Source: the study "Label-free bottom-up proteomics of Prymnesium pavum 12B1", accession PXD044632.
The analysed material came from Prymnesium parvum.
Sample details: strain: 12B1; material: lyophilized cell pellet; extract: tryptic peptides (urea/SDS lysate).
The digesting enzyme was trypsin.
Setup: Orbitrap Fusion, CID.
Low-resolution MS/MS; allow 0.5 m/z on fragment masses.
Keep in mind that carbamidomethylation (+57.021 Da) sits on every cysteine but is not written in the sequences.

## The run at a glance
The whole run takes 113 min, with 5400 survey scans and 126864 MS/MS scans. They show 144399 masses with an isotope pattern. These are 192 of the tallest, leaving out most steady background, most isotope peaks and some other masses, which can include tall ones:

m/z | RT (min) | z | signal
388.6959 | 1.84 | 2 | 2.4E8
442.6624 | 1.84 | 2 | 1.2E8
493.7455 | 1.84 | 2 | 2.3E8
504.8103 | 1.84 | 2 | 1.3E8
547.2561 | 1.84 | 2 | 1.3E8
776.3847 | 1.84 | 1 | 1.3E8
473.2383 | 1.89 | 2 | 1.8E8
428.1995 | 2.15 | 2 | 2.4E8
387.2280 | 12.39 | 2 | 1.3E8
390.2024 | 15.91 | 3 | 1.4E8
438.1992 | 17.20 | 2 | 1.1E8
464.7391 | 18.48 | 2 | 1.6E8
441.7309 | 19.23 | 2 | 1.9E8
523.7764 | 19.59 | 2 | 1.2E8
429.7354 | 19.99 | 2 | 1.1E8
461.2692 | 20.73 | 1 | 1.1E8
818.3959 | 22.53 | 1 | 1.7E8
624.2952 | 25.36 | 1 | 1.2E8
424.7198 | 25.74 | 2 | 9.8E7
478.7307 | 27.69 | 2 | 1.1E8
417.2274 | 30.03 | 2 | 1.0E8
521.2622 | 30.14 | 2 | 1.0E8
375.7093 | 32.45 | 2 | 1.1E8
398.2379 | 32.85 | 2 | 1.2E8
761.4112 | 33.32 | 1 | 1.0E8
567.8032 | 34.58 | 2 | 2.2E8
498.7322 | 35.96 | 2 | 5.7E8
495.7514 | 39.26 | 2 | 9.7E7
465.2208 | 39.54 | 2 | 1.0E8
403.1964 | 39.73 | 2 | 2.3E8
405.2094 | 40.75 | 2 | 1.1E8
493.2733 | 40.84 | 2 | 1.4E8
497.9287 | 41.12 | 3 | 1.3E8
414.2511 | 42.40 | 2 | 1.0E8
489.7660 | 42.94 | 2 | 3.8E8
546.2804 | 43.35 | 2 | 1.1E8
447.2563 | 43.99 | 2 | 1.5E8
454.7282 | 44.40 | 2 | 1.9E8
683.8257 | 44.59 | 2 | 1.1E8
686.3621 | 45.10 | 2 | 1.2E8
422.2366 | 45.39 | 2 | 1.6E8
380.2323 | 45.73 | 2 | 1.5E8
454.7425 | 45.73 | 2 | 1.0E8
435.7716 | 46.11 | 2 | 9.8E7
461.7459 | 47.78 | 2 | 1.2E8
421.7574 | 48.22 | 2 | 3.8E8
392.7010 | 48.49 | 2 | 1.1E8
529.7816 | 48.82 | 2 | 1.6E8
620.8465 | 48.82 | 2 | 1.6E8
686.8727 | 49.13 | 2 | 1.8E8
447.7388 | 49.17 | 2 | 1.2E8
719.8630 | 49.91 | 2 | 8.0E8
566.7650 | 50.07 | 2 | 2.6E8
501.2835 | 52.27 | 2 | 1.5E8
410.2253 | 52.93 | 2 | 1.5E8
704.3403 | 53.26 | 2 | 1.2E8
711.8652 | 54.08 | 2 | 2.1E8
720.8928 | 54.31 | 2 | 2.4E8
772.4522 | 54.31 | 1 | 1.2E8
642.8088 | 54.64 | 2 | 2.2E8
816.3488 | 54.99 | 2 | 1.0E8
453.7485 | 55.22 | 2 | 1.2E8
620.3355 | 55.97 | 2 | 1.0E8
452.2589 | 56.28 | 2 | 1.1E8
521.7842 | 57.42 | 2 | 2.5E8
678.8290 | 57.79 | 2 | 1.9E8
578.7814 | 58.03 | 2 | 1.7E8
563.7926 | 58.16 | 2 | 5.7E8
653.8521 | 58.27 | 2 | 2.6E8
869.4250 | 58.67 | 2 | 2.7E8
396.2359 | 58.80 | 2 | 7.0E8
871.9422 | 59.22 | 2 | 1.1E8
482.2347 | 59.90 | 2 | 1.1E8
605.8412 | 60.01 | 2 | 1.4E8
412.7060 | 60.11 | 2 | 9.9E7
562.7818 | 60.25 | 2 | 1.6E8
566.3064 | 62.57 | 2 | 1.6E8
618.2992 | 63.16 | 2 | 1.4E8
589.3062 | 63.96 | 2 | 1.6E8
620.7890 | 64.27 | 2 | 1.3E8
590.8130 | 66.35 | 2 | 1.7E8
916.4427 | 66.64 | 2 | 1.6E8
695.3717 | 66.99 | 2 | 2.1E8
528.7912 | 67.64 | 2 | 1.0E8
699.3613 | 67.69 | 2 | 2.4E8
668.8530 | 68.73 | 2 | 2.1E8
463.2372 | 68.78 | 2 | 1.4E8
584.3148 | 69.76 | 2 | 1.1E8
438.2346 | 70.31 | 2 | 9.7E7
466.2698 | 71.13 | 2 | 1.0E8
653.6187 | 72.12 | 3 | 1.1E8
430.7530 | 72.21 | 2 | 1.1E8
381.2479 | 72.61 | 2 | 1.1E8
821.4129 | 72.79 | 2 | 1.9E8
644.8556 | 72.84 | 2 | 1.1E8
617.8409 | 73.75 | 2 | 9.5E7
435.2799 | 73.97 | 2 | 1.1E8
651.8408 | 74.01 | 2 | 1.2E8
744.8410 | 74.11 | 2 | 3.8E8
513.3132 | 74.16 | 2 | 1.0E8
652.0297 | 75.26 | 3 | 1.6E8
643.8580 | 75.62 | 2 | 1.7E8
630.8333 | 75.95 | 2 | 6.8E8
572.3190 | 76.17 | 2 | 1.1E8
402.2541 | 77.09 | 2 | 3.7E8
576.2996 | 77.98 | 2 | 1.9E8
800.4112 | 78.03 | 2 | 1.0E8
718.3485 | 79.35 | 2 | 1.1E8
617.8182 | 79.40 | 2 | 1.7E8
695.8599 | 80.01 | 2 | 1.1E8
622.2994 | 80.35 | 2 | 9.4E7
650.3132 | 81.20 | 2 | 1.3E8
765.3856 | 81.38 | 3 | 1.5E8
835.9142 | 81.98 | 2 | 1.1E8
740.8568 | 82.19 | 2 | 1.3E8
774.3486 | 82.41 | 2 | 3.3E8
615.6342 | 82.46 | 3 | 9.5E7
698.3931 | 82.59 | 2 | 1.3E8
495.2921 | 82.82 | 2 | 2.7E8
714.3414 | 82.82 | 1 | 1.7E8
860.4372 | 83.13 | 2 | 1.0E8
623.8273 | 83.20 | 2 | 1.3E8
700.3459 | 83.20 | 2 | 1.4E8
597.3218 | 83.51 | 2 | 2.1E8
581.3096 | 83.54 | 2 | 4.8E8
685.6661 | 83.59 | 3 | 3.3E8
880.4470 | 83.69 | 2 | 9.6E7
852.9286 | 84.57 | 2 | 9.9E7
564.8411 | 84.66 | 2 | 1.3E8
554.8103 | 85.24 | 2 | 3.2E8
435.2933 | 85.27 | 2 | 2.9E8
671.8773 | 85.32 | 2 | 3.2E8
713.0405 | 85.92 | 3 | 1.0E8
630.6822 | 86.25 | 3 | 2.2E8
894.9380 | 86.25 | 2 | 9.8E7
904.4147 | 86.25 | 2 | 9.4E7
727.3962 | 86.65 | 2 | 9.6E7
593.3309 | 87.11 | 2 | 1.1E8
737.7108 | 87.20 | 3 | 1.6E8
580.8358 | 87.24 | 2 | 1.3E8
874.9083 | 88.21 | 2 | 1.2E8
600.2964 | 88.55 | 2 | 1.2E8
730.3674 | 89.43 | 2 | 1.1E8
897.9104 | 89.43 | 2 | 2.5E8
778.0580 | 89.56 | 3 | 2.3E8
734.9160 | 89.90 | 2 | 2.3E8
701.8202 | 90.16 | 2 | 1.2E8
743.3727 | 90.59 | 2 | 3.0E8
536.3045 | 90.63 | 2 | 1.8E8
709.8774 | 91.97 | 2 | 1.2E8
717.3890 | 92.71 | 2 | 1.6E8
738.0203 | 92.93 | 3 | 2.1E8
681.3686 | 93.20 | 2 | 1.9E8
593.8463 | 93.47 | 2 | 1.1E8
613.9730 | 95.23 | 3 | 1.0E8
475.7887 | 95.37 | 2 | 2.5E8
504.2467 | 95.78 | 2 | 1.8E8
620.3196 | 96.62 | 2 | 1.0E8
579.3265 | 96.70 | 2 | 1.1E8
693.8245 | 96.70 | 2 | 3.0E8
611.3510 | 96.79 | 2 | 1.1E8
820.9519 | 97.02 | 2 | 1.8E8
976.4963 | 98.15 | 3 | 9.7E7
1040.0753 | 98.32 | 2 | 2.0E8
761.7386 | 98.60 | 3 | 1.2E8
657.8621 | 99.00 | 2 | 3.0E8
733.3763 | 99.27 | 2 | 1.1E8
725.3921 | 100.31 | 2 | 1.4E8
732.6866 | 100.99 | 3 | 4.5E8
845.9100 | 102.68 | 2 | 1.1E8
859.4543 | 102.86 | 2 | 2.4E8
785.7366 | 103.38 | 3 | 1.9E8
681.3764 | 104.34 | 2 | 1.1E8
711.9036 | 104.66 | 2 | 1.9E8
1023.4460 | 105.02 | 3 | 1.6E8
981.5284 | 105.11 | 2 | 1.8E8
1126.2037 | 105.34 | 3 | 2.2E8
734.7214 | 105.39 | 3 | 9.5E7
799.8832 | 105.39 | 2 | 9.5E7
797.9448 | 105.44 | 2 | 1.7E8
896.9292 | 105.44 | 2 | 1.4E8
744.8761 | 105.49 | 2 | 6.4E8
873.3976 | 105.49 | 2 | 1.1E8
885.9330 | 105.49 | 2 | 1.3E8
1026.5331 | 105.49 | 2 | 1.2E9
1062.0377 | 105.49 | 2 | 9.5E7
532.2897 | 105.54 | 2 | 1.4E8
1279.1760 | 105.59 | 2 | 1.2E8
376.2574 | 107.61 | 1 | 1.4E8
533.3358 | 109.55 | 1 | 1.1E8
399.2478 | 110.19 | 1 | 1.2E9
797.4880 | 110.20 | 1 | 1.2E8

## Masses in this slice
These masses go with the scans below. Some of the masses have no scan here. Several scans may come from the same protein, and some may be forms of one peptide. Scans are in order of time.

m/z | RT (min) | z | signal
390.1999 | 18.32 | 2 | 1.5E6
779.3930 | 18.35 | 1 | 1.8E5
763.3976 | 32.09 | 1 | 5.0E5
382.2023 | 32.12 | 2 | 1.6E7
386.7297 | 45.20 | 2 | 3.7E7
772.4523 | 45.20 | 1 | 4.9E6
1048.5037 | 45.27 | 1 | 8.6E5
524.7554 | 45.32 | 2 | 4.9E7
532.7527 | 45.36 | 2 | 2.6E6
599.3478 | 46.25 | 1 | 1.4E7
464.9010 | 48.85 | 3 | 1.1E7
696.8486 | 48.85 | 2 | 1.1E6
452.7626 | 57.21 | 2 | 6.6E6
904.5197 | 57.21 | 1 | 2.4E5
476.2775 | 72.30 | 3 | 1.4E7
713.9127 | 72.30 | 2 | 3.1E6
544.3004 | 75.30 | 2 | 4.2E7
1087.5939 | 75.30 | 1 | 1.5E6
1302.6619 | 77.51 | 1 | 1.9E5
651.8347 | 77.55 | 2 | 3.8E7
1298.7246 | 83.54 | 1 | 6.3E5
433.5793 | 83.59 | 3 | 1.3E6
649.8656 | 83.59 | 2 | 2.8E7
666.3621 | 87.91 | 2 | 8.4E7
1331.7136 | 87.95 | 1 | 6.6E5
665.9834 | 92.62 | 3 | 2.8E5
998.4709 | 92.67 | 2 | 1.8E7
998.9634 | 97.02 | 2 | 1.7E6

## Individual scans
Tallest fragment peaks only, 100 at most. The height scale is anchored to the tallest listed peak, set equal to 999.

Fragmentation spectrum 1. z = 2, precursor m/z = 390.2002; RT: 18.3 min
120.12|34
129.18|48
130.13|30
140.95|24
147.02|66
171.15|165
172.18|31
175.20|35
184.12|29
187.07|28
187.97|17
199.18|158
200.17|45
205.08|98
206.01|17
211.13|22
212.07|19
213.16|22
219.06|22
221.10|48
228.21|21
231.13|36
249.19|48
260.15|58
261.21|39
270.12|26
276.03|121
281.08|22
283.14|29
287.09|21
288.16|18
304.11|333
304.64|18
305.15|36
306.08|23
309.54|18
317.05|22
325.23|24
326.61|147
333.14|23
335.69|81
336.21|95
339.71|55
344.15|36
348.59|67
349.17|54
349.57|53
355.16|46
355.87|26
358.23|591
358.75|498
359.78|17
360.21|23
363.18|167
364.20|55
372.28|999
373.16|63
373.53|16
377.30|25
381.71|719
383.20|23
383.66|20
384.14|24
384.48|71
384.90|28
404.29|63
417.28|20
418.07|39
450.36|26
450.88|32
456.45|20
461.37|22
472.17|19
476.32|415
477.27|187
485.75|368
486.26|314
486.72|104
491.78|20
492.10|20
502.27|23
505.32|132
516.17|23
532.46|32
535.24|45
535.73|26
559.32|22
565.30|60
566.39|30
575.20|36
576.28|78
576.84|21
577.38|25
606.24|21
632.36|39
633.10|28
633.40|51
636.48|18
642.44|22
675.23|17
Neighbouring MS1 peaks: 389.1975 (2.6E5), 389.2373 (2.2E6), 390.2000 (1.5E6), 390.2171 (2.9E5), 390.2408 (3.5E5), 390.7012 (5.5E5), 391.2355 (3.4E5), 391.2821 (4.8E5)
Likeliest peptide: M(ox)GVLSEK (0.98)
Protein: GS catalytic domain-containing protein (AB1Y20_014018, A0AB34II45)
Fragment annotation: y1 at 147.02, y3 at 363.18, y4 at 476.32, y6 at 632.36, b2 at 205.08, b3 at 304.11, b2-H2O at 187.07, b5-H2O at 486.26, a1 at 120.12, a3 or y2 at 276.03, y3 M+1 at 364.20

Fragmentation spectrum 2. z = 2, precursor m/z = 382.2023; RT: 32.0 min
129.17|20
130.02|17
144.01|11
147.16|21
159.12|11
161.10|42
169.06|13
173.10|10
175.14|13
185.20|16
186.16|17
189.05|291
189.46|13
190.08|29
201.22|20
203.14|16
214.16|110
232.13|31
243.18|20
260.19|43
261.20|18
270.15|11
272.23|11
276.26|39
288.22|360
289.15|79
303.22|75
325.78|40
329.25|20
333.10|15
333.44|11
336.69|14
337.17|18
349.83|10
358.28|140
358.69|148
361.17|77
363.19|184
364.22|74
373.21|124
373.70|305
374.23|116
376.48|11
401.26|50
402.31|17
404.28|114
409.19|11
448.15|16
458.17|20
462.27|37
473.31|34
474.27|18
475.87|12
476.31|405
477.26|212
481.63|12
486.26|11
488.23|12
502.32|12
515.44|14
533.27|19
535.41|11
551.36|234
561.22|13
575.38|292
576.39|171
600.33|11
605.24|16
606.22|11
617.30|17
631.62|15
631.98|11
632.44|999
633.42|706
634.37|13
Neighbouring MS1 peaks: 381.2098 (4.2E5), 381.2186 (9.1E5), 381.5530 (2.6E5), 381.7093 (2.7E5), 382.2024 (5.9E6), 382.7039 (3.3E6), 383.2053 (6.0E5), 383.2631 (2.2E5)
Compared with scan 1, this peptide measures about 16.00 Da lighter. The peaks in common include scan 1's y1, y3, y4 and y6. Moved by the same mass: that scan's b2 to 189.05.
Likeliest peptide: MGVLSEK (0.99)
Protein: GS catalytic domain-containing protein (AB1Y20_014018, A0AB34II45)
Fragment annotation: y1 at 147.16, y2 at 276.26, y3 at 363.19, y4 at 476.31, y5 at 575.38, y6 at 632.44, b2 at 189.05, b4 at 401.26, y1-H2O at 129.17, a2 at 161.10, a3 at 260.19, b3 or y5²⁺ at 288.22, prec-H2O²⁺ at 373.70, b4 M+1 at 402.31

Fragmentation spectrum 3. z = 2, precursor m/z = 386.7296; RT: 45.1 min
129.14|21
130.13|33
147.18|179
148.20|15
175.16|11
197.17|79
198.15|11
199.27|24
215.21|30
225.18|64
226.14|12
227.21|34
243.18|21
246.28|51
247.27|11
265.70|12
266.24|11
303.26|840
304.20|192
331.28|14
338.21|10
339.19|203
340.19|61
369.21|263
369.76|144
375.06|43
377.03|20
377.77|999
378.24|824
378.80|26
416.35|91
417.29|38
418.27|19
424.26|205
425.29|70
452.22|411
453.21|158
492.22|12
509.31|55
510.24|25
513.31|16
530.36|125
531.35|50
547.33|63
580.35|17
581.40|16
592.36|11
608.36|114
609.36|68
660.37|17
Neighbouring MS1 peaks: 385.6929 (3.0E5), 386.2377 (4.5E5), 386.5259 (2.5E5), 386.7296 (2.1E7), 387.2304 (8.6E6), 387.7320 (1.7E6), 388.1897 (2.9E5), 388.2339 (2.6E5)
Likeliest peptide: EINLGVK (0.99)
Protein: GS catalytic domain-containing protein (AB1Y20_014018, A0AB34II45)
Fragment annotation: y1 at 147.18, y2 at 246.28, y3 at 303.26, y4 at 416.35, y5 at 530.36, b2 at 243.18, y1-H2O at 129.14, y1-NH3 at 130.13, b2-H2O at 225.18, b3-H2O at 339.19, b4-H2O at 452.22, b5-H2O at 509.31, b6-H2O at 608.36, a2 at 215.21, prec-H2O²⁺ at 377.77, b4-H2O M+1 at 453.21, y5 M+1 at 531.35

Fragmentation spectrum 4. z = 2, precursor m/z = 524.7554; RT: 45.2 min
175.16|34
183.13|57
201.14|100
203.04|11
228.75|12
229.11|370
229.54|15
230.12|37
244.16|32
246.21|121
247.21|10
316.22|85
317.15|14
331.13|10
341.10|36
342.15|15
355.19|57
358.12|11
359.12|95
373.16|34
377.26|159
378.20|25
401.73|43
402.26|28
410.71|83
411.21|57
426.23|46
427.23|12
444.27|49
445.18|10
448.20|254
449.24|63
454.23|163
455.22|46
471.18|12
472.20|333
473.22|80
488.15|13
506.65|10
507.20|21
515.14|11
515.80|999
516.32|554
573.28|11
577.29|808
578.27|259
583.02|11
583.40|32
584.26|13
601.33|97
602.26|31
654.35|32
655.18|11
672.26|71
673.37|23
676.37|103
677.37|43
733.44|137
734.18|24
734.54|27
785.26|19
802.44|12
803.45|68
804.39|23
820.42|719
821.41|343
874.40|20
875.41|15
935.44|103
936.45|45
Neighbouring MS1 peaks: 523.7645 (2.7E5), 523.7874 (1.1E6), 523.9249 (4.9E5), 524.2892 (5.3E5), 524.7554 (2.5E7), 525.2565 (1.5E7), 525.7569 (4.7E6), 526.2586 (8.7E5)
Likeliest peptide: IDSGVEAMAR (0.99)
Protein: GS catalytic domain-containing protein (AB1Y20_014018, A0AB34II45)
Fragment annotation: y1 at 175.16, y2 at 246.21, y3 at 377.26, y4 at 448.20, y5 at 577.29, y6 at 676.37, y7 at 733.44, y8 at 820.42, y8²⁺ at 410.71, y9 at 935.44, b2 at 229.11, b3 at 316.22, b4 at 373.16, b5 at 472.20, b6 at 601.33, b7 at 672.26, b9 at 874.40, y3-H2O at 359.12, b4-H2O at 355.19, b5-H2O at 454.23, b6-H2O at 583.40, b7-H2O at 654.35, a2 at 201.14, a5 at 444.27, prec-H2O²⁺ at 515.80, y3 M+1 at 378.20, y4 M+1 at 449.24, b5-H2O M+1 at 455.22, b5 M+1 at 473.22, y5 M+1 at 578.27, b6-H2O M+1 at 584.26, b6 M+1 at 602.26, b7-H2O M+1 at 655.18, b7 M+1 at 673.37, y6 M+1 at 677.37, y8 M+1 at 821.41, b9 M+1 at 875.41, y9 M+1 at 936.45

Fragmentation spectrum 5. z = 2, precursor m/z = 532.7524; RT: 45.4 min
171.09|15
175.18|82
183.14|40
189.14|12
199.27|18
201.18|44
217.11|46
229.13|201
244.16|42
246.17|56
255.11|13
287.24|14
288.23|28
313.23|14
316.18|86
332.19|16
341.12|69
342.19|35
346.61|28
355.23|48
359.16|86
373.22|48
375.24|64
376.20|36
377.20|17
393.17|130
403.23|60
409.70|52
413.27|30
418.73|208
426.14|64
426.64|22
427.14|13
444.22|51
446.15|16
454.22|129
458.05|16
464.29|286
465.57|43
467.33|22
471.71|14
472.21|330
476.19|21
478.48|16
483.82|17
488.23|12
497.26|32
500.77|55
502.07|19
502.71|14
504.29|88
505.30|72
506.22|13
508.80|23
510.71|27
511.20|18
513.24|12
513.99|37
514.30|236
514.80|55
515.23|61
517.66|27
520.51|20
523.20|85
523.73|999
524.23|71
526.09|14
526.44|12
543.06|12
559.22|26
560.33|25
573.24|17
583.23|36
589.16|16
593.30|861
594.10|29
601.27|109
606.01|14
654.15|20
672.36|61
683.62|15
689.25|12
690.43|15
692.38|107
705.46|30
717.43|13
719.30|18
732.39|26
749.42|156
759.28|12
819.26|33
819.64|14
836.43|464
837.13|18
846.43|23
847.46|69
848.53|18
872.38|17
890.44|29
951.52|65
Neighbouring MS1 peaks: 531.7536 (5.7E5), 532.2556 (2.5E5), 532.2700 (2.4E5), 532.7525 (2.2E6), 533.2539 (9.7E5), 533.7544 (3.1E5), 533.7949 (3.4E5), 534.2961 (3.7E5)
Against scan 4, this peptide measures about 15.99 Da heavier. Shared peaks include scan 4's b2, b3, b4, b5, b6, b7, y1 and y2. Shifted by that mass: that scan's b9 to 890.44, y3 to 393.17, y4 to 464.29, y5 to 593.30, y6 to 692.38.
Likeliest peptide: IDSGVEAM(ox)AR (0.99)
Protein: GS catalytic domain-containing protein (AB1Y20_014018, A0AB34II45)
Fragment annotation: y1 at 175.18, y2 at 246.17, y3 at 393.17, y4 at 464.29, y5 at 593.30, y6 at 692.38, y7 at 749.42, y8 at 836.43, y8²⁺ at 418.73, y9 at 951.52, b2 at 229.13, b3 at 316.18, b4 at 373.22, b5 at 472.21, b6 at 601.27, b7 at 672.36, b9 at 890.44, y7-NH3 at 732.39, b4-H2O at 355.23, b5-H2O at 454.22, b6-H2O at 583.23, a2 at 201.18, a3 at 288.23, prec-H2O²⁺ at 523.73

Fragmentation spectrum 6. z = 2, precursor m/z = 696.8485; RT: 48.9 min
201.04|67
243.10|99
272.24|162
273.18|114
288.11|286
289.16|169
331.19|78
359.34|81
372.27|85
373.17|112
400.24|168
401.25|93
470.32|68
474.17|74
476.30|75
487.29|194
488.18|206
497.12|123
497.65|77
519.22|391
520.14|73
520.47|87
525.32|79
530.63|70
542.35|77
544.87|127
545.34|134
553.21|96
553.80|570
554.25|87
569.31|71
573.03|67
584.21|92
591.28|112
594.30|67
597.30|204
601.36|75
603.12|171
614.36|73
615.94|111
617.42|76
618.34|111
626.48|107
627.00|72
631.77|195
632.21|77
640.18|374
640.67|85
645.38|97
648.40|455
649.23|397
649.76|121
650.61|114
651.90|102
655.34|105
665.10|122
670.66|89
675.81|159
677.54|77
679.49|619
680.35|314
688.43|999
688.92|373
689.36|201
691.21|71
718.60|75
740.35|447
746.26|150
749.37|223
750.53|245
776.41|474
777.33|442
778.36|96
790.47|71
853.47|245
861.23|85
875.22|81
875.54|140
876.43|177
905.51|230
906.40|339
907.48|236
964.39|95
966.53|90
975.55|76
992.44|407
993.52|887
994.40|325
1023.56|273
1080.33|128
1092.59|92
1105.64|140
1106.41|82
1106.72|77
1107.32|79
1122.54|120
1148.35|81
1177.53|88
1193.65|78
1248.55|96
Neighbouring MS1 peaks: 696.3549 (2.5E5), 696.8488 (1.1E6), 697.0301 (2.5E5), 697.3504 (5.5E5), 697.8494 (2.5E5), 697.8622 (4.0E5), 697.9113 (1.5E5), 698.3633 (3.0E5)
Against scan 2, the neutral mass is about 629.29 Da heavier. Moved by the same mass: scan 2's y1 to 776.41 (y6 here), y2 to 905.51 (y7 here), y3 to 992.44 (y8 here), y4 to 1105.64 (y9 here).
Likeliest peptide: MGVLSEKECIAR (0.99)
Protein: GS catalytic domain-containing protein (AB1Y20_014018, A0AB34II45)
Fragment annotation: y3 at 359.34, y4 at 519.22, y5 at 648.40, y6 at 776.41, y7 at 905.51, y8 at 992.44, y9 at 1105.64, b3 at 288.11, b5 at 488.18, b6 at 617.42, y8-NH3 at 975.55, b5-H2O at 470.32, a4 at 373.17, y4 M+1 at 520.14

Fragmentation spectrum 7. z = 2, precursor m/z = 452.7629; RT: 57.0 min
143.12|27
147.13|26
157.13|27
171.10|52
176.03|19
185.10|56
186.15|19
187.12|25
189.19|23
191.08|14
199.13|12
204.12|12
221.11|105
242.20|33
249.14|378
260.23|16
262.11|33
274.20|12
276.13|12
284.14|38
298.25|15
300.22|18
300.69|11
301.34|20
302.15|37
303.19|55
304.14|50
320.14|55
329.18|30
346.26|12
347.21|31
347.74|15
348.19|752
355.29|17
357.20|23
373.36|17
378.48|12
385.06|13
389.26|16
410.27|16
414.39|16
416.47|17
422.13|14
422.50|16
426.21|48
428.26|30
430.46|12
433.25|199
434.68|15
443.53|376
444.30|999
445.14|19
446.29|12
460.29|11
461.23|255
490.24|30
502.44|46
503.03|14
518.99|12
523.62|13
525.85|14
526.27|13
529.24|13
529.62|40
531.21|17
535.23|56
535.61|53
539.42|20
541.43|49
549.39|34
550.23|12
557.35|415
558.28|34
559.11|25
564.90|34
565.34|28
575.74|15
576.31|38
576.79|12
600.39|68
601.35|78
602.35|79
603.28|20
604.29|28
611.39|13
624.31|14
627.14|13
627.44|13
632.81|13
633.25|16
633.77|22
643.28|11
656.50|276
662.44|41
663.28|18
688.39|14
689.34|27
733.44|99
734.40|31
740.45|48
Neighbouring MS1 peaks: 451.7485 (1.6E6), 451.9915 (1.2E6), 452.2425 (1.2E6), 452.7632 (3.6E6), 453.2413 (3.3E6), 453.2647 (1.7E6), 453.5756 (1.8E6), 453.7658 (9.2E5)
Likeliest peptide: (pyro)-QHVLPSIK (0.99)
Protein: GS catalytic domain-containing protein (AB1Y20_014018, A0AB34II45)
Fragment annotation: y1 at 147.13, y3 at 347.21, y4 at 444.30, y5 at 557.35, y6 at 656.50, b2 at 249.14, b3 at 348.19, b4 at 461.23, y2-H2O at 242.20, b7-H2O at 740.45, a2 at 221.11, a4 at 433.25, prec-H2O²⁺ at 443.53, y4 M+1 at 445.14

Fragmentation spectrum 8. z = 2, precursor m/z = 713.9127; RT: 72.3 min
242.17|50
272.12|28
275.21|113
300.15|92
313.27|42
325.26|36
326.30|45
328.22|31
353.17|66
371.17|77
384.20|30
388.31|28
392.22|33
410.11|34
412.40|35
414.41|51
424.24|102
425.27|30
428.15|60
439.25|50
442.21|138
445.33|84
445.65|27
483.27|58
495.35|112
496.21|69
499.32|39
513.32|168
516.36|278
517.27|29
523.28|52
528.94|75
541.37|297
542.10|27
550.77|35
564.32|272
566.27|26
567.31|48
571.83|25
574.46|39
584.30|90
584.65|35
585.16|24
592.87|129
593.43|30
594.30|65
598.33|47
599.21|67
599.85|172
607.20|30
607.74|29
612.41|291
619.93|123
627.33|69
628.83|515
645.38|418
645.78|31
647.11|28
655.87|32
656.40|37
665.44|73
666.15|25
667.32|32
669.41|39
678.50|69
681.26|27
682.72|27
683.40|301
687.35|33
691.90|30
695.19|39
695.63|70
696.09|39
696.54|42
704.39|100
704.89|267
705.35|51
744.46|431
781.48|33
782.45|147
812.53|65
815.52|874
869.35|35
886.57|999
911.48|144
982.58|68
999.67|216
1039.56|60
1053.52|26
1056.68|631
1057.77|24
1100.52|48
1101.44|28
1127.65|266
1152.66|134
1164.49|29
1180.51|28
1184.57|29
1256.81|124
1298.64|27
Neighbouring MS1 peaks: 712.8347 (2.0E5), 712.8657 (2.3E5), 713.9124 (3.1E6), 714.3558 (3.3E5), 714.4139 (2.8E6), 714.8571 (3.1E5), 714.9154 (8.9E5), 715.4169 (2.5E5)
Likeliest peptide: AVEAGLAAVEAGIKK (0.99)
Protein: GS catalytic domain-containing protein (AB1Y20_014018, A0AB34II45)
Fragment annotation: y2 at 275.21, y3 at 388.31, y4 at 445.33, y5 at 516.36, y6 at 645.38, y7 at 744.46, y8 at 815.52, y9 at 886.57, y10 at 999.67, y11 at 1056.68, y12 at 1127.65, y12²⁺ at 564.32, y13 at 1256.81, y13²⁺ at 628.83, b3 at 300.15, b4 at 371.17, b5 at 428.15, b6 at 541.37, b7 at 612.41, b8 at 683.40, b9 at 782.45, b10 at 911.48, b12 at 1039.56, b13 at 1152.66, y5-NH3 at 499.32, y13-H2O²⁺ at 619.93, b4-H2O at 353.17, b6-H2O at 523.28, b7-H2O at 594.30, b8-H2O at 665.44, a3 at 272.12, a6 at 513.32, prec-H2O²⁺ at 704.89, y5 M+1 at 517.27, y11 M+1 at 1057.77

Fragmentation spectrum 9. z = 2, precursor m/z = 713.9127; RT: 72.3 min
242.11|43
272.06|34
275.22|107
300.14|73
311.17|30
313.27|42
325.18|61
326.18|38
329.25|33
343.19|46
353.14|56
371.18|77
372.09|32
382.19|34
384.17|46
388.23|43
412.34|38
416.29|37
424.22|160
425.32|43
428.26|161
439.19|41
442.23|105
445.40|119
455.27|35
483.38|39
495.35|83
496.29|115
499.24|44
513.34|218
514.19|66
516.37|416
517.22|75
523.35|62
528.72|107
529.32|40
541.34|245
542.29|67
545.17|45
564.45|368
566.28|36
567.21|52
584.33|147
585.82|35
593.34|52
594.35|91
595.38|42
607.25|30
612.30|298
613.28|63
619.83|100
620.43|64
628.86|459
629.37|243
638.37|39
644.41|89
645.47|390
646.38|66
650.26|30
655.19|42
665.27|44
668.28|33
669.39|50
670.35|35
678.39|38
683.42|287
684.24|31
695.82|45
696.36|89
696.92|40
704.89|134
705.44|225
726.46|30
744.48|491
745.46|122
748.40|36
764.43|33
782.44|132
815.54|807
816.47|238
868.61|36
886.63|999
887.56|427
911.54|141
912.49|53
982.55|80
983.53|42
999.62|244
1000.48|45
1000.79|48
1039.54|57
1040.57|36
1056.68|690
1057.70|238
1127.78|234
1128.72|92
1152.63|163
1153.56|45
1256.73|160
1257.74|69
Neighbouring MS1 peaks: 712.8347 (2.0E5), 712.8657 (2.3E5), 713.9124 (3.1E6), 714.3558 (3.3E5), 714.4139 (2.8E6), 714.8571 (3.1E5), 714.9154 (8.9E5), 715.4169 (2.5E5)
The same precursor as scan 8 and at about the same time. The peaks in common include scan 8's y8, y9, y10, y11, y12, y12²⁺, y13 and y13²⁺.
Likeliest peptide: AVEAGLAAVEAGIKK (0.99)
Protein: GS catalytic domain-containing protein (AB1Y20_014018, A0AB34II45)
Fragment annotation: y2 at 275.22, y3 at 388.23, y4 at 445.40, y5 at 516.37, y6 at 645.47, y7 at 744.48, y8 at 815.54, y9 at 886.63, y10 at 999.62, y11 at 1056.68, y12 at 1127.78, y12²⁺ at 564.45, y13 at 1256.73, y13²⁺ at 628.86, y14²⁺ at 678.39, b3 at 300.14, b4 at 371.18, b5 at 428.26, b6 at 541.34, b7 at 612.30, b8 at 683.42, b9 at 782.44, b10 at 911.54, b11 at 982.55, b12 at 1039.54, b13 at 1152.63, y7-H2O at 726.46, y9-H2O at 868.61, b4-H2O at 353.14, b6-H2O at 523.35, b7-H2O at 594.35, b9-H2O at 764.43, a4 at 343.19, a6 at 513.34, a7 at 584.33, prec-H2O²⁺ at 704.89, y5 M+1 at 517.22, b6 M+1 at 542.29, b7-H2O M+1 at 595.38, b7 M+1 at 613.28, y6 M+1 at 646.38, b8 M+1 at 684.24, y7 M+1 at 745.46, y8 M+1 at 816.47, y9 M+1 at 887.56, b10 M+1 at 912.49, b11 M+1 at 983.53, y10 M+1 at 1000.48, b12 M+1 at 1040.57, y11 M+1 at 1057.70, y12 M+1 at 1128.72, b13 M+1 at 1153.56, y13 M+1 at 1257.74

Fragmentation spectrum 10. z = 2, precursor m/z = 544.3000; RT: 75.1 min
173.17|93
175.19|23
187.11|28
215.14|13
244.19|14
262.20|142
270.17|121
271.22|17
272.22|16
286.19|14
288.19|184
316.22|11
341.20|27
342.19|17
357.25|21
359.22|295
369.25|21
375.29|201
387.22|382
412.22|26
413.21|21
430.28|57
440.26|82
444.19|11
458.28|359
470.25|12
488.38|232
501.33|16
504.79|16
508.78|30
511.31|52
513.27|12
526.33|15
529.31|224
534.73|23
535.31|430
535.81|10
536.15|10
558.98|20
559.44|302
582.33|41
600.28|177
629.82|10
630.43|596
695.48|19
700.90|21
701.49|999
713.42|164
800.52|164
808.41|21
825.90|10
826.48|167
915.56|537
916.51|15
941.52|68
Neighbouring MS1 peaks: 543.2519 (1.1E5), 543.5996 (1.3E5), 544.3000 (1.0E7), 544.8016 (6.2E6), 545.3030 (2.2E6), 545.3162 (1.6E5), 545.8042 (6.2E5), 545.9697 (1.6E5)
Likeliest peptide: ATDVAAALLDK (0.99)
Protein: GS catalytic domain-containing protein (AB1Y20_014018, A0AB34II45)
Fragment annotation: y2 at 262.20, y3 at 375.29, y4 at 488.38, y5 at 559.44, y6 at 630.43, y7 at 701.49, y8 at 800.52, y9 at 915.56, y10²⁺ at 508.78, b2 at 173.17, b3 at 288.19, b4 at 387.22, b5 at 458.28, b6 at 529.31, b7 at 600.28, b8 at 713.42, b9 at 826.48, b10 at 941.52, y3-H2O at 357.25, b3-H2O at 270.17, b4-H2O at 369.25, b5-H2O at 440.26, b6-H2O at 511.31, b7-H2O at 582.33, b9-H2O at 808.41, a4 at 359.22, a5 at 430.28, prec-H2O²⁺ at 535.31, y9 M+1 at 916.51

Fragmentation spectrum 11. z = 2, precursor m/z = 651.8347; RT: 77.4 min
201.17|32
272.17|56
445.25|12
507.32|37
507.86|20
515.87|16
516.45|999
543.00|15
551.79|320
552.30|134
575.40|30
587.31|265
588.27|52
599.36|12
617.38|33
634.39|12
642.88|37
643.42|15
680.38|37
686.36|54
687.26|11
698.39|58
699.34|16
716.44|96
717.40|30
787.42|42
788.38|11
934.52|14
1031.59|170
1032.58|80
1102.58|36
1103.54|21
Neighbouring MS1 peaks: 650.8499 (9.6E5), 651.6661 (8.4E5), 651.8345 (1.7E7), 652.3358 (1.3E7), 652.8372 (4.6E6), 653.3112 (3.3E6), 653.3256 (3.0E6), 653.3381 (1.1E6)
Likeliest peptide: SIAPFTVPAEDR (0.99)
Protein: GS catalytic domain-containing protein (AB1Y20_014018, A0AB34II45)
Fragment annotation: y5 at 587.31, y6 at 686.36, y7 at 787.42, y9 at 1031.59, y10 at 1102.58, y10²⁺ at 551.79, b2 at 201.17, b6 at 617.38, b7 at 716.44, b6-H2O at 599.36, b7-H2O at 698.39, y9²⁺ or b5 at 516.45, prec-H2O²⁺ at 642.88, y5 M+1 at 588.27, y6 M+1 at 687.26, b7-H2O M+1 at 699.34, b7 M+1 at 717.40, y7 M+1 at 788.38, y9 M+1 at 1032.58, y10 M+1 at 1103.54

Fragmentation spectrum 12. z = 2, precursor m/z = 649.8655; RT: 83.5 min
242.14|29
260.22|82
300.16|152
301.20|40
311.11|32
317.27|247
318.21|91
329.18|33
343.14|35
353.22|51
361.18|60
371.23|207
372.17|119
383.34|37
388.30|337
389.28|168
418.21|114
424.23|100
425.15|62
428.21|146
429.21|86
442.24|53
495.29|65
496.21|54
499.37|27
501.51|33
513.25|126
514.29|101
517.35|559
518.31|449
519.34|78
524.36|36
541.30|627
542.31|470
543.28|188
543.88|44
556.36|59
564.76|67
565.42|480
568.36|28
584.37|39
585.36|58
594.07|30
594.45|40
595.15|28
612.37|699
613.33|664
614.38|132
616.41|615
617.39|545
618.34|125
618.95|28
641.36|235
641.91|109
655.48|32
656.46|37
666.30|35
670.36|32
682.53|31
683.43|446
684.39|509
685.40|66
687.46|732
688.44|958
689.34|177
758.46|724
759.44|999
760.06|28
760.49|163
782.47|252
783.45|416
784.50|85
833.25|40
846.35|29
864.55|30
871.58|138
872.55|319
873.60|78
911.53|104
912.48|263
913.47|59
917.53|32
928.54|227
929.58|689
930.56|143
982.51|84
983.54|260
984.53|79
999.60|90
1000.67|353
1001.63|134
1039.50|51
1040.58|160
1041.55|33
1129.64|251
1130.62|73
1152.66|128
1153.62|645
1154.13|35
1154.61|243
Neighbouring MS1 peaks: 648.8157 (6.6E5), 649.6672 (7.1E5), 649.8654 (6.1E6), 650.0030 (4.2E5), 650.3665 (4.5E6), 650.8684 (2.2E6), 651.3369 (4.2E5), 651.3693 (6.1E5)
Compared with scan 8, this peptide measures about 128.09 Da lighter. Recurring here: that scan's b5, b6, b7, b8, b9, b10, b12 and b13. Moved by the same mass: that scan's y3 to 260.22 (y2 here), y4 to 317.27 (y3 here), y5 to 388.30 (y4 here), y6 to 517.35 (y5 here), y7 to 616.41 (y6 here).
Likeliest peptide: AVEAGLAAVEAGIK (0.99)
Protein: GS catalytic domain-containing protein (AB1Y20_014018, A0AB34II45)
Fragment annotation: y2 at 260.22, y3 at 317.27, y4 at 388.30, y5 at 517.35, y6 at 616.41, y7 at 687.46, y8 at 758.46, y9 at 871.58, y10 at 928.54, y11 at 999.60, b3 at 300.16, b4 at 371.23, b5 at 428.21, b6 at 541.30, b7 at 612.37, b8 at 683.43, b9 at 782.47, b10 at 911.53, b11 at 982.51, b12 at 1039.50, b13 at 1152.66, y2-H2O at 242.14, y5-H2O at 499.37, y7-NH3 at 670.36, b4-H2O at 353.22, b7-H2O at 594.45, a4 at 343.14, a6 at 513.25, a7 at 584.37

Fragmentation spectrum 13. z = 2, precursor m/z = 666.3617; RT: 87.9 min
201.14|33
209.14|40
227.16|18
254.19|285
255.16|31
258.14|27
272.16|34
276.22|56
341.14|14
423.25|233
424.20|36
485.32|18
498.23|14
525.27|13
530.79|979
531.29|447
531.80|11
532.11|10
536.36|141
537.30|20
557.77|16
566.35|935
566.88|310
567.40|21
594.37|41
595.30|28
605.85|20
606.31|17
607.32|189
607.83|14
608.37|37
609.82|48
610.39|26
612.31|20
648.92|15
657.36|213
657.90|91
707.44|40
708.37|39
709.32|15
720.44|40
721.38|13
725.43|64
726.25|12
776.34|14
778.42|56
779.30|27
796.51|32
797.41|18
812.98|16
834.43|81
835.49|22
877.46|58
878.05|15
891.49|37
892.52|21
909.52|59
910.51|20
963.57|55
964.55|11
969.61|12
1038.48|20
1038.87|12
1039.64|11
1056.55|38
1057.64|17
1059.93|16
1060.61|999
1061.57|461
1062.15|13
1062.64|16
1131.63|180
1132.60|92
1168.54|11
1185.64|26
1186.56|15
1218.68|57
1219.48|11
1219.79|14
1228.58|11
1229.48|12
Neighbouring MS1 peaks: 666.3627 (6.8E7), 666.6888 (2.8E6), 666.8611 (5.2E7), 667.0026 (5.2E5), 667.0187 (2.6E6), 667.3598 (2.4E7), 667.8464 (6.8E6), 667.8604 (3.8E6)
Likeliest peptide: LSAPENIALFEK (0.99)
Protein: GS catalytic domain-containing protein (AB1Y20_014018, A0AB34II45)
Fragment annotation: y2 at 276.22, y3 at 423.25, y4 at 536.36, y5 at 607.32, y6 at 720.44, y7 at 834.43, y8 at 963.57, y9 at 1060.61, y9²⁺ at 530.79, y10 at 1131.63, y10²⁺ at 566.35, y11 at 1218.68, y11²⁺ at 609.82, b2 at 201.14, b3 at 272.16, b6 at 612.31, b7 at 725.43, b8 at 796.51, b9 at 909.52, b10 at 1056.55, b11 at 1185.64, y2-H2O at 258.14, b3-H2O at 254.19, b6-H2O at 594.37, b7-H2O at 707.44, b8-H2O at 778.42, b9-H2O at 891.49, prec-H2O²⁺ at 657.36, y3 M+1 at 424.20, y4 M+1 at 537.30, y6 M+1 at 721.38, b7 M+1 at 726.25, b8-H2O M+1 at 779.30, b8 M+1 at 797.41, y7 M+1 at 835.49, b9 M+1 at 910.51, y8 M+1 at 964.55, b10 M+1 at 1057.64, y9 M+1 at 1061.57, y10 M+1 at 1132.60, b11 M+1 at 1186.56, y11 M+1 at 1219.48

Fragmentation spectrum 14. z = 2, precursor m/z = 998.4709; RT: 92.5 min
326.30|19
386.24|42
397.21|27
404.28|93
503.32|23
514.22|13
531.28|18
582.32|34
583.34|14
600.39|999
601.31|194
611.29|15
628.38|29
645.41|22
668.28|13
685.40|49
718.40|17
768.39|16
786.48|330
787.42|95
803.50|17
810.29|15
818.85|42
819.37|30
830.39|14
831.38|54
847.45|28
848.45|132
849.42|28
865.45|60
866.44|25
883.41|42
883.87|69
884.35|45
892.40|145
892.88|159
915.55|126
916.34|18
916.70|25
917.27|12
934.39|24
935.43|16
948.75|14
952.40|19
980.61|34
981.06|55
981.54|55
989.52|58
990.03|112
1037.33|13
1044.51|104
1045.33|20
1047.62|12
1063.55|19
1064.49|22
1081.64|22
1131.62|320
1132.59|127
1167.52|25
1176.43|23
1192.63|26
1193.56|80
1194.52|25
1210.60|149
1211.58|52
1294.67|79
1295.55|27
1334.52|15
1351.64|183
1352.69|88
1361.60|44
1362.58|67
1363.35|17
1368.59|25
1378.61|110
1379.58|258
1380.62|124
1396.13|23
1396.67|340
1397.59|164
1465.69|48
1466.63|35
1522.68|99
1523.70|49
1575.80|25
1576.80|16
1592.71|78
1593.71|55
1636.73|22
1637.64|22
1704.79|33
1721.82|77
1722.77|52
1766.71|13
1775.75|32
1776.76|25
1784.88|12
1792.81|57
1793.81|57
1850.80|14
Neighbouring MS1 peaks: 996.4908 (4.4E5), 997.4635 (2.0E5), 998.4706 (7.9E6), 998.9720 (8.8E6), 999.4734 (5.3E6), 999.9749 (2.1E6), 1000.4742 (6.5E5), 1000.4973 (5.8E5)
Likeliest peptide: VIFNGNGYSEEWPVEAGK (0.99)
Protein: GS catalytic domain-containing protein (AB1Y20_014018, A0AB34II45)
Fragment annotation: y4 at 404.28, y6 at 600.39, y7 at 786.48, y8 at 915.55, y9 at 1044.51, y10 at 1131.62, y11 at 1294.67, y12 at 1351.64, y14 at 1522.68, y15 at 1636.73, y15²⁺ at 818.85, y16²⁺ at 892.88, b6 at 645.41, b8 at 865.45, b10 at 1081.64, b11 at 1210.60, b12 at 1396.67, b14 at 1592.71, b15 at 1721.82, b16 at 1792.81, y4-H2O at 386.24, y6-H2O at 582.32, b6-NH3 at 628.38, b7-NH3 at 685.40, b8-H2O at 847.45, b8-NH3 at 848.45, b10-H2O at 1063.55, b10-NH3 at 1064.49, b11-H2O at 1192.63, b11-NH3 at 1193.56, b12-H2O at 1378.61, b12-NH3 at 1379.58, b14-NH3 at 1575.80, b15-NH3 at 1704.79, b16-NH3 at 1775.75, prec-H2O²⁺ at 989.52, y6 M+1 at 601.31, y7 M+1 at 787.42, b8-NH3 M+1 at 849.42, b8 M+1 at 866.44, y9 M+1 at 1045.33, y10 M+1 at 1132.59, b11-NH3 M+1 at 1194.52, b11 M+1 at 1211.58, y11 M+1 at 1295.55, y12 M+1 at 1352.69, b12-NH3 M+1 at 1380.62, b12 M+1 at 1397.59, y14 M+1 at 1523.70, b14-NH3 M+1 at 1576.80, b14 M+1 at 1593.71, y15 M+1 at 1637.64, b15 M+1 at 1722.77, b16-NH3 M+1 at 1776.76, b16 M+1 at 1793.81

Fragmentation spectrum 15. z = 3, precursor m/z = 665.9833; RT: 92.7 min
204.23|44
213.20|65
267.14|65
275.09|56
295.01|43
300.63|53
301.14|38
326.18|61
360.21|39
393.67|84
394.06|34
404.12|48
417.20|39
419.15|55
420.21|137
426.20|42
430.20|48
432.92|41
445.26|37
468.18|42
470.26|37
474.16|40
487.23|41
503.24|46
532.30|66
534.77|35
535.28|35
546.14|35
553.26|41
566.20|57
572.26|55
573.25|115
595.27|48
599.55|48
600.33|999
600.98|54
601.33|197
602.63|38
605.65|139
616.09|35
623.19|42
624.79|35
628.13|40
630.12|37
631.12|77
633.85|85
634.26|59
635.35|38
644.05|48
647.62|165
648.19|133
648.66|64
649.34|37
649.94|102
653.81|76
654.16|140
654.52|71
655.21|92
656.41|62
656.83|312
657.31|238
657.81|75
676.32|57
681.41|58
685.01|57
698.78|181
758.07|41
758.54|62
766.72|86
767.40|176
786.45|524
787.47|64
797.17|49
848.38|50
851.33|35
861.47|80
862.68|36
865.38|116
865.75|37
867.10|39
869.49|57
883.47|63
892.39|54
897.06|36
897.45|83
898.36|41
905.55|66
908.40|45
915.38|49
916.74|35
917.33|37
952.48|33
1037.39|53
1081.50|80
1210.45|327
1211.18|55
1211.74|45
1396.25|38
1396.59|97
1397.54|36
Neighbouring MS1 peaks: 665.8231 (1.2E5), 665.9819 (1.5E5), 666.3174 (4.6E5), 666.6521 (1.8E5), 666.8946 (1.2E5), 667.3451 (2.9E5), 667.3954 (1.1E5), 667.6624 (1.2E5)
Same neutral mass as scan 14, at another charge and at about the same time. The peaks in common include scan 14's b10, b11, b12, y4, y6, y7, y8 and y16²⁺.
Likeliest peptide: VIFNGNGYSEEWPVEAGK (0.99)
Protein: GS catalytic domain-containing protein (AB1Y20_014018, A0AB34II45)
Fragment annotation: y2 at 204.23, y3 at 275.09, y4 at 404.12, y5 at 503.24, y6 at 600.33, y7 at 786.45, y7²⁺ at 393.67, y8 at 915.38, y11²⁺ at 647.62, y12²⁺ at 676.32, y16²⁺ at 892.39, b2 at 213.20, b3 at 360.21, b4 at 474.16, b8 at 865.38, b9 at 952.48, b10 at 1081.50, b11 at 1210.45, b11²⁺ at 605.65, b12 at 1396.59, b12²⁺ at 698.78, b15²⁺ at 861.47, b8-NH3 at 848.38, y7 M+1 at 787.47, b12 M+1 at 1397.54

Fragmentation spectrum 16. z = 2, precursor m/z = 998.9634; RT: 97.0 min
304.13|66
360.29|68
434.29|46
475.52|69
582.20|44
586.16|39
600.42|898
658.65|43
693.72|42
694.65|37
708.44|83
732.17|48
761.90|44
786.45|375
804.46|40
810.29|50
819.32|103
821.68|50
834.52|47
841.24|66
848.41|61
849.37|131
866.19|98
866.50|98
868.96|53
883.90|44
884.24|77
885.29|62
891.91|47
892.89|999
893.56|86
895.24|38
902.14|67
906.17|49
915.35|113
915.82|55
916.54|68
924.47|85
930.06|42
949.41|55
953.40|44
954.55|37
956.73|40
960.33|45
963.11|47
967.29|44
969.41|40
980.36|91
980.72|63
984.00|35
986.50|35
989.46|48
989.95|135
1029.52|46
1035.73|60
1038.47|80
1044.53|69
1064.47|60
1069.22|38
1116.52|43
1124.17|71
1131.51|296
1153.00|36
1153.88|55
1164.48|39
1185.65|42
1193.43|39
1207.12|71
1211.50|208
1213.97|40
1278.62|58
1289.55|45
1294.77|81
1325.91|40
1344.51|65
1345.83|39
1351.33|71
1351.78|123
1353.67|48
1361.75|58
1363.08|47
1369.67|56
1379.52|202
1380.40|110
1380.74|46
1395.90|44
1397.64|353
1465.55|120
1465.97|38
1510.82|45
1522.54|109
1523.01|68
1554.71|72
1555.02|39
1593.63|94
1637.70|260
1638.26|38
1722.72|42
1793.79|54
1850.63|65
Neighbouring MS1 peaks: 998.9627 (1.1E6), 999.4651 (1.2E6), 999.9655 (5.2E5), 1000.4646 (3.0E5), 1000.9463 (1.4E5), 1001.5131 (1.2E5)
Against scan 15, this peptide measures about 0.98 Da heavier. Shared peaks include that scan's b3, y6, y7, y8 and y16²⁺.
Likeliest peptide: VIFN(deam)GNGYSEEWPVEAGK (0.98)
Protein: GS catalytic domain-containing protein (AB1Y20_014018, A0AB34II45)
Fragment annotation: y6 at 600.42, y7 at 786.45, y8 at 915.35, y9 at 1044.53, y10 at 1131.51, y11 at 1294.77, y12 at 1351.78, y13 at 1465.55, y14 at 1522.54, y14²⁺ at 761.90, y15 at 1637.70, y15²⁺ at 819.32, y16²⁺ at 892.89, b3 at 360.29, b8 at 866.50, b9 at 953.40, b11 at 1211.50, b12 at 1397.64, b14 at 1593.63, b15 at 1722.72, b16 at 1793.79, b8-H2O at 848.41, b8-NH3 at 849.37, b10-H2O at 1064.47, b11-H2O at 1193.43, b12-H2O at 1379.52, prec-H2O²⁺ at 989.95, b12-H2O M+1 at 1380.40

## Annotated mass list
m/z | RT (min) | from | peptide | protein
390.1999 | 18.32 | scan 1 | M(ox)GVLSEK | GS catalytic domain-containing protein (A0AB34II45)
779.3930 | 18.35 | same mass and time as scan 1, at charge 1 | M(ox)GVLSEK | GS catalytic domain-containing protein (A0AB34II45)
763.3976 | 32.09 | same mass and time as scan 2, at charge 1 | MGVLSEK | GS catalytic domain-containing protein (A0AB34II45)
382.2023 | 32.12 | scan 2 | MGVLSEK | GS catalytic domain-containing protein (A0AB34II45)
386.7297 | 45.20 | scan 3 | EINLGVK | GS catalytic domain-containing protein (A0AB34II45)
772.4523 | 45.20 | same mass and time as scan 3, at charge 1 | EINLGVK | GS catalytic domain-containing protein (A0AB34II45)
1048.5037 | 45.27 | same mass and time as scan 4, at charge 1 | IDSGVEAMAR | GS catalytic domain-containing protein (A0AB34II45)
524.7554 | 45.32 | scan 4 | IDSGVEAMAR | GS catalytic domain-containing protein (A0AB34II45)
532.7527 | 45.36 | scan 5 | IDSGVEAM(ox)AR | GS catalytic domain-containing protein (A0AB34II45)
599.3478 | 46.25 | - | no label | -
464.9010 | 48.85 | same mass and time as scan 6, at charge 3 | MGVLSEKECIAR | GS catalytic domain-containing protein (A0AB34II45)
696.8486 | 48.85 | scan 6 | MGVLSEKECIAR | GS catalytic domain-containing protein (A0AB34II45)
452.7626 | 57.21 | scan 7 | (pyro)-QHVLPSIK | GS catalytic domain-containing protein (A0AB34II45)
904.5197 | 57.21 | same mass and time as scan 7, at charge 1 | (pyro)-QHVLPSIK | GS catalytic domain-containing protein (A0AB34II45)
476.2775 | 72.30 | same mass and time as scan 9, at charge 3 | AVEAGLAAVEAGIKK | GS catalytic domain-containing protein (A0AB34II45)
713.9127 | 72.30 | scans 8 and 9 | AVEAGLAAVEAGIKK | GS catalytic domain-containing protein (A0AB34II45)
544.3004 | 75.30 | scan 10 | ATDVAAALLDK | GS catalytic domain-containing protein (A0AB34II45)
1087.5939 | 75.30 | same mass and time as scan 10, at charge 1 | ATDVAAALLDK | GS catalytic domain-containing protein (A0AB34II45)
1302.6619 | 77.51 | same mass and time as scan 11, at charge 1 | SIAPFTVPAEDR | GS catalytic domain-containing protein (A0AB34II45)
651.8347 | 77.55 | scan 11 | SIAPFTVPAEDR | GS catalytic domain-containing protein (A0AB34II45)
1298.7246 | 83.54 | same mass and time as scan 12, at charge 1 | AVEAGLAAVEAGIK | GS catalytic domain-containing protein (A0AB34II45)
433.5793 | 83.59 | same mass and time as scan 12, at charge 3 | AVEAGLAAVEAGIK | GS catalytic domain-containing protein (A0AB34II45)
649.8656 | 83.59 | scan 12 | AVEAGLAAVEAGIK | GS catalytic domain-containing protein (A0AB34II45)
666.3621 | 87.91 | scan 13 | LSAPENIALFEK | GS catalytic domain-containing protein (A0AB34II45)
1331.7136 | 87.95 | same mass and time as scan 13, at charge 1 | LSAPENIALFEK | GS catalytic domain-containing protein (A0AB34II45)
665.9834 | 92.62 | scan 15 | VIFNGNGYSEEWPVEAGK | GS catalytic domain-containing protein (A0AB34II45)
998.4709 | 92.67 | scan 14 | VIFNGNGYSEEWPVEAGK | GS catalytic domain-containing protein (A0AB34II45)
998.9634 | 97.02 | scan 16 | VIFN(deam)GNGYSEEWPVEAGK | GS catalytic domain-containing protein (A0AB34II45)

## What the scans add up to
- Scans 1, 2, 3, 4, 5, 6, 7, 8, 9, 10, 11, 12, 13, 14, 15 and 16: 11 peptides of GS catalytic domain-containing protein (AB1Y20_014018, A0AB34II45). These scans cover residues 450-468, 520-530, 534-551, 557-590, 615-622 and 630-644 of its 707 residues.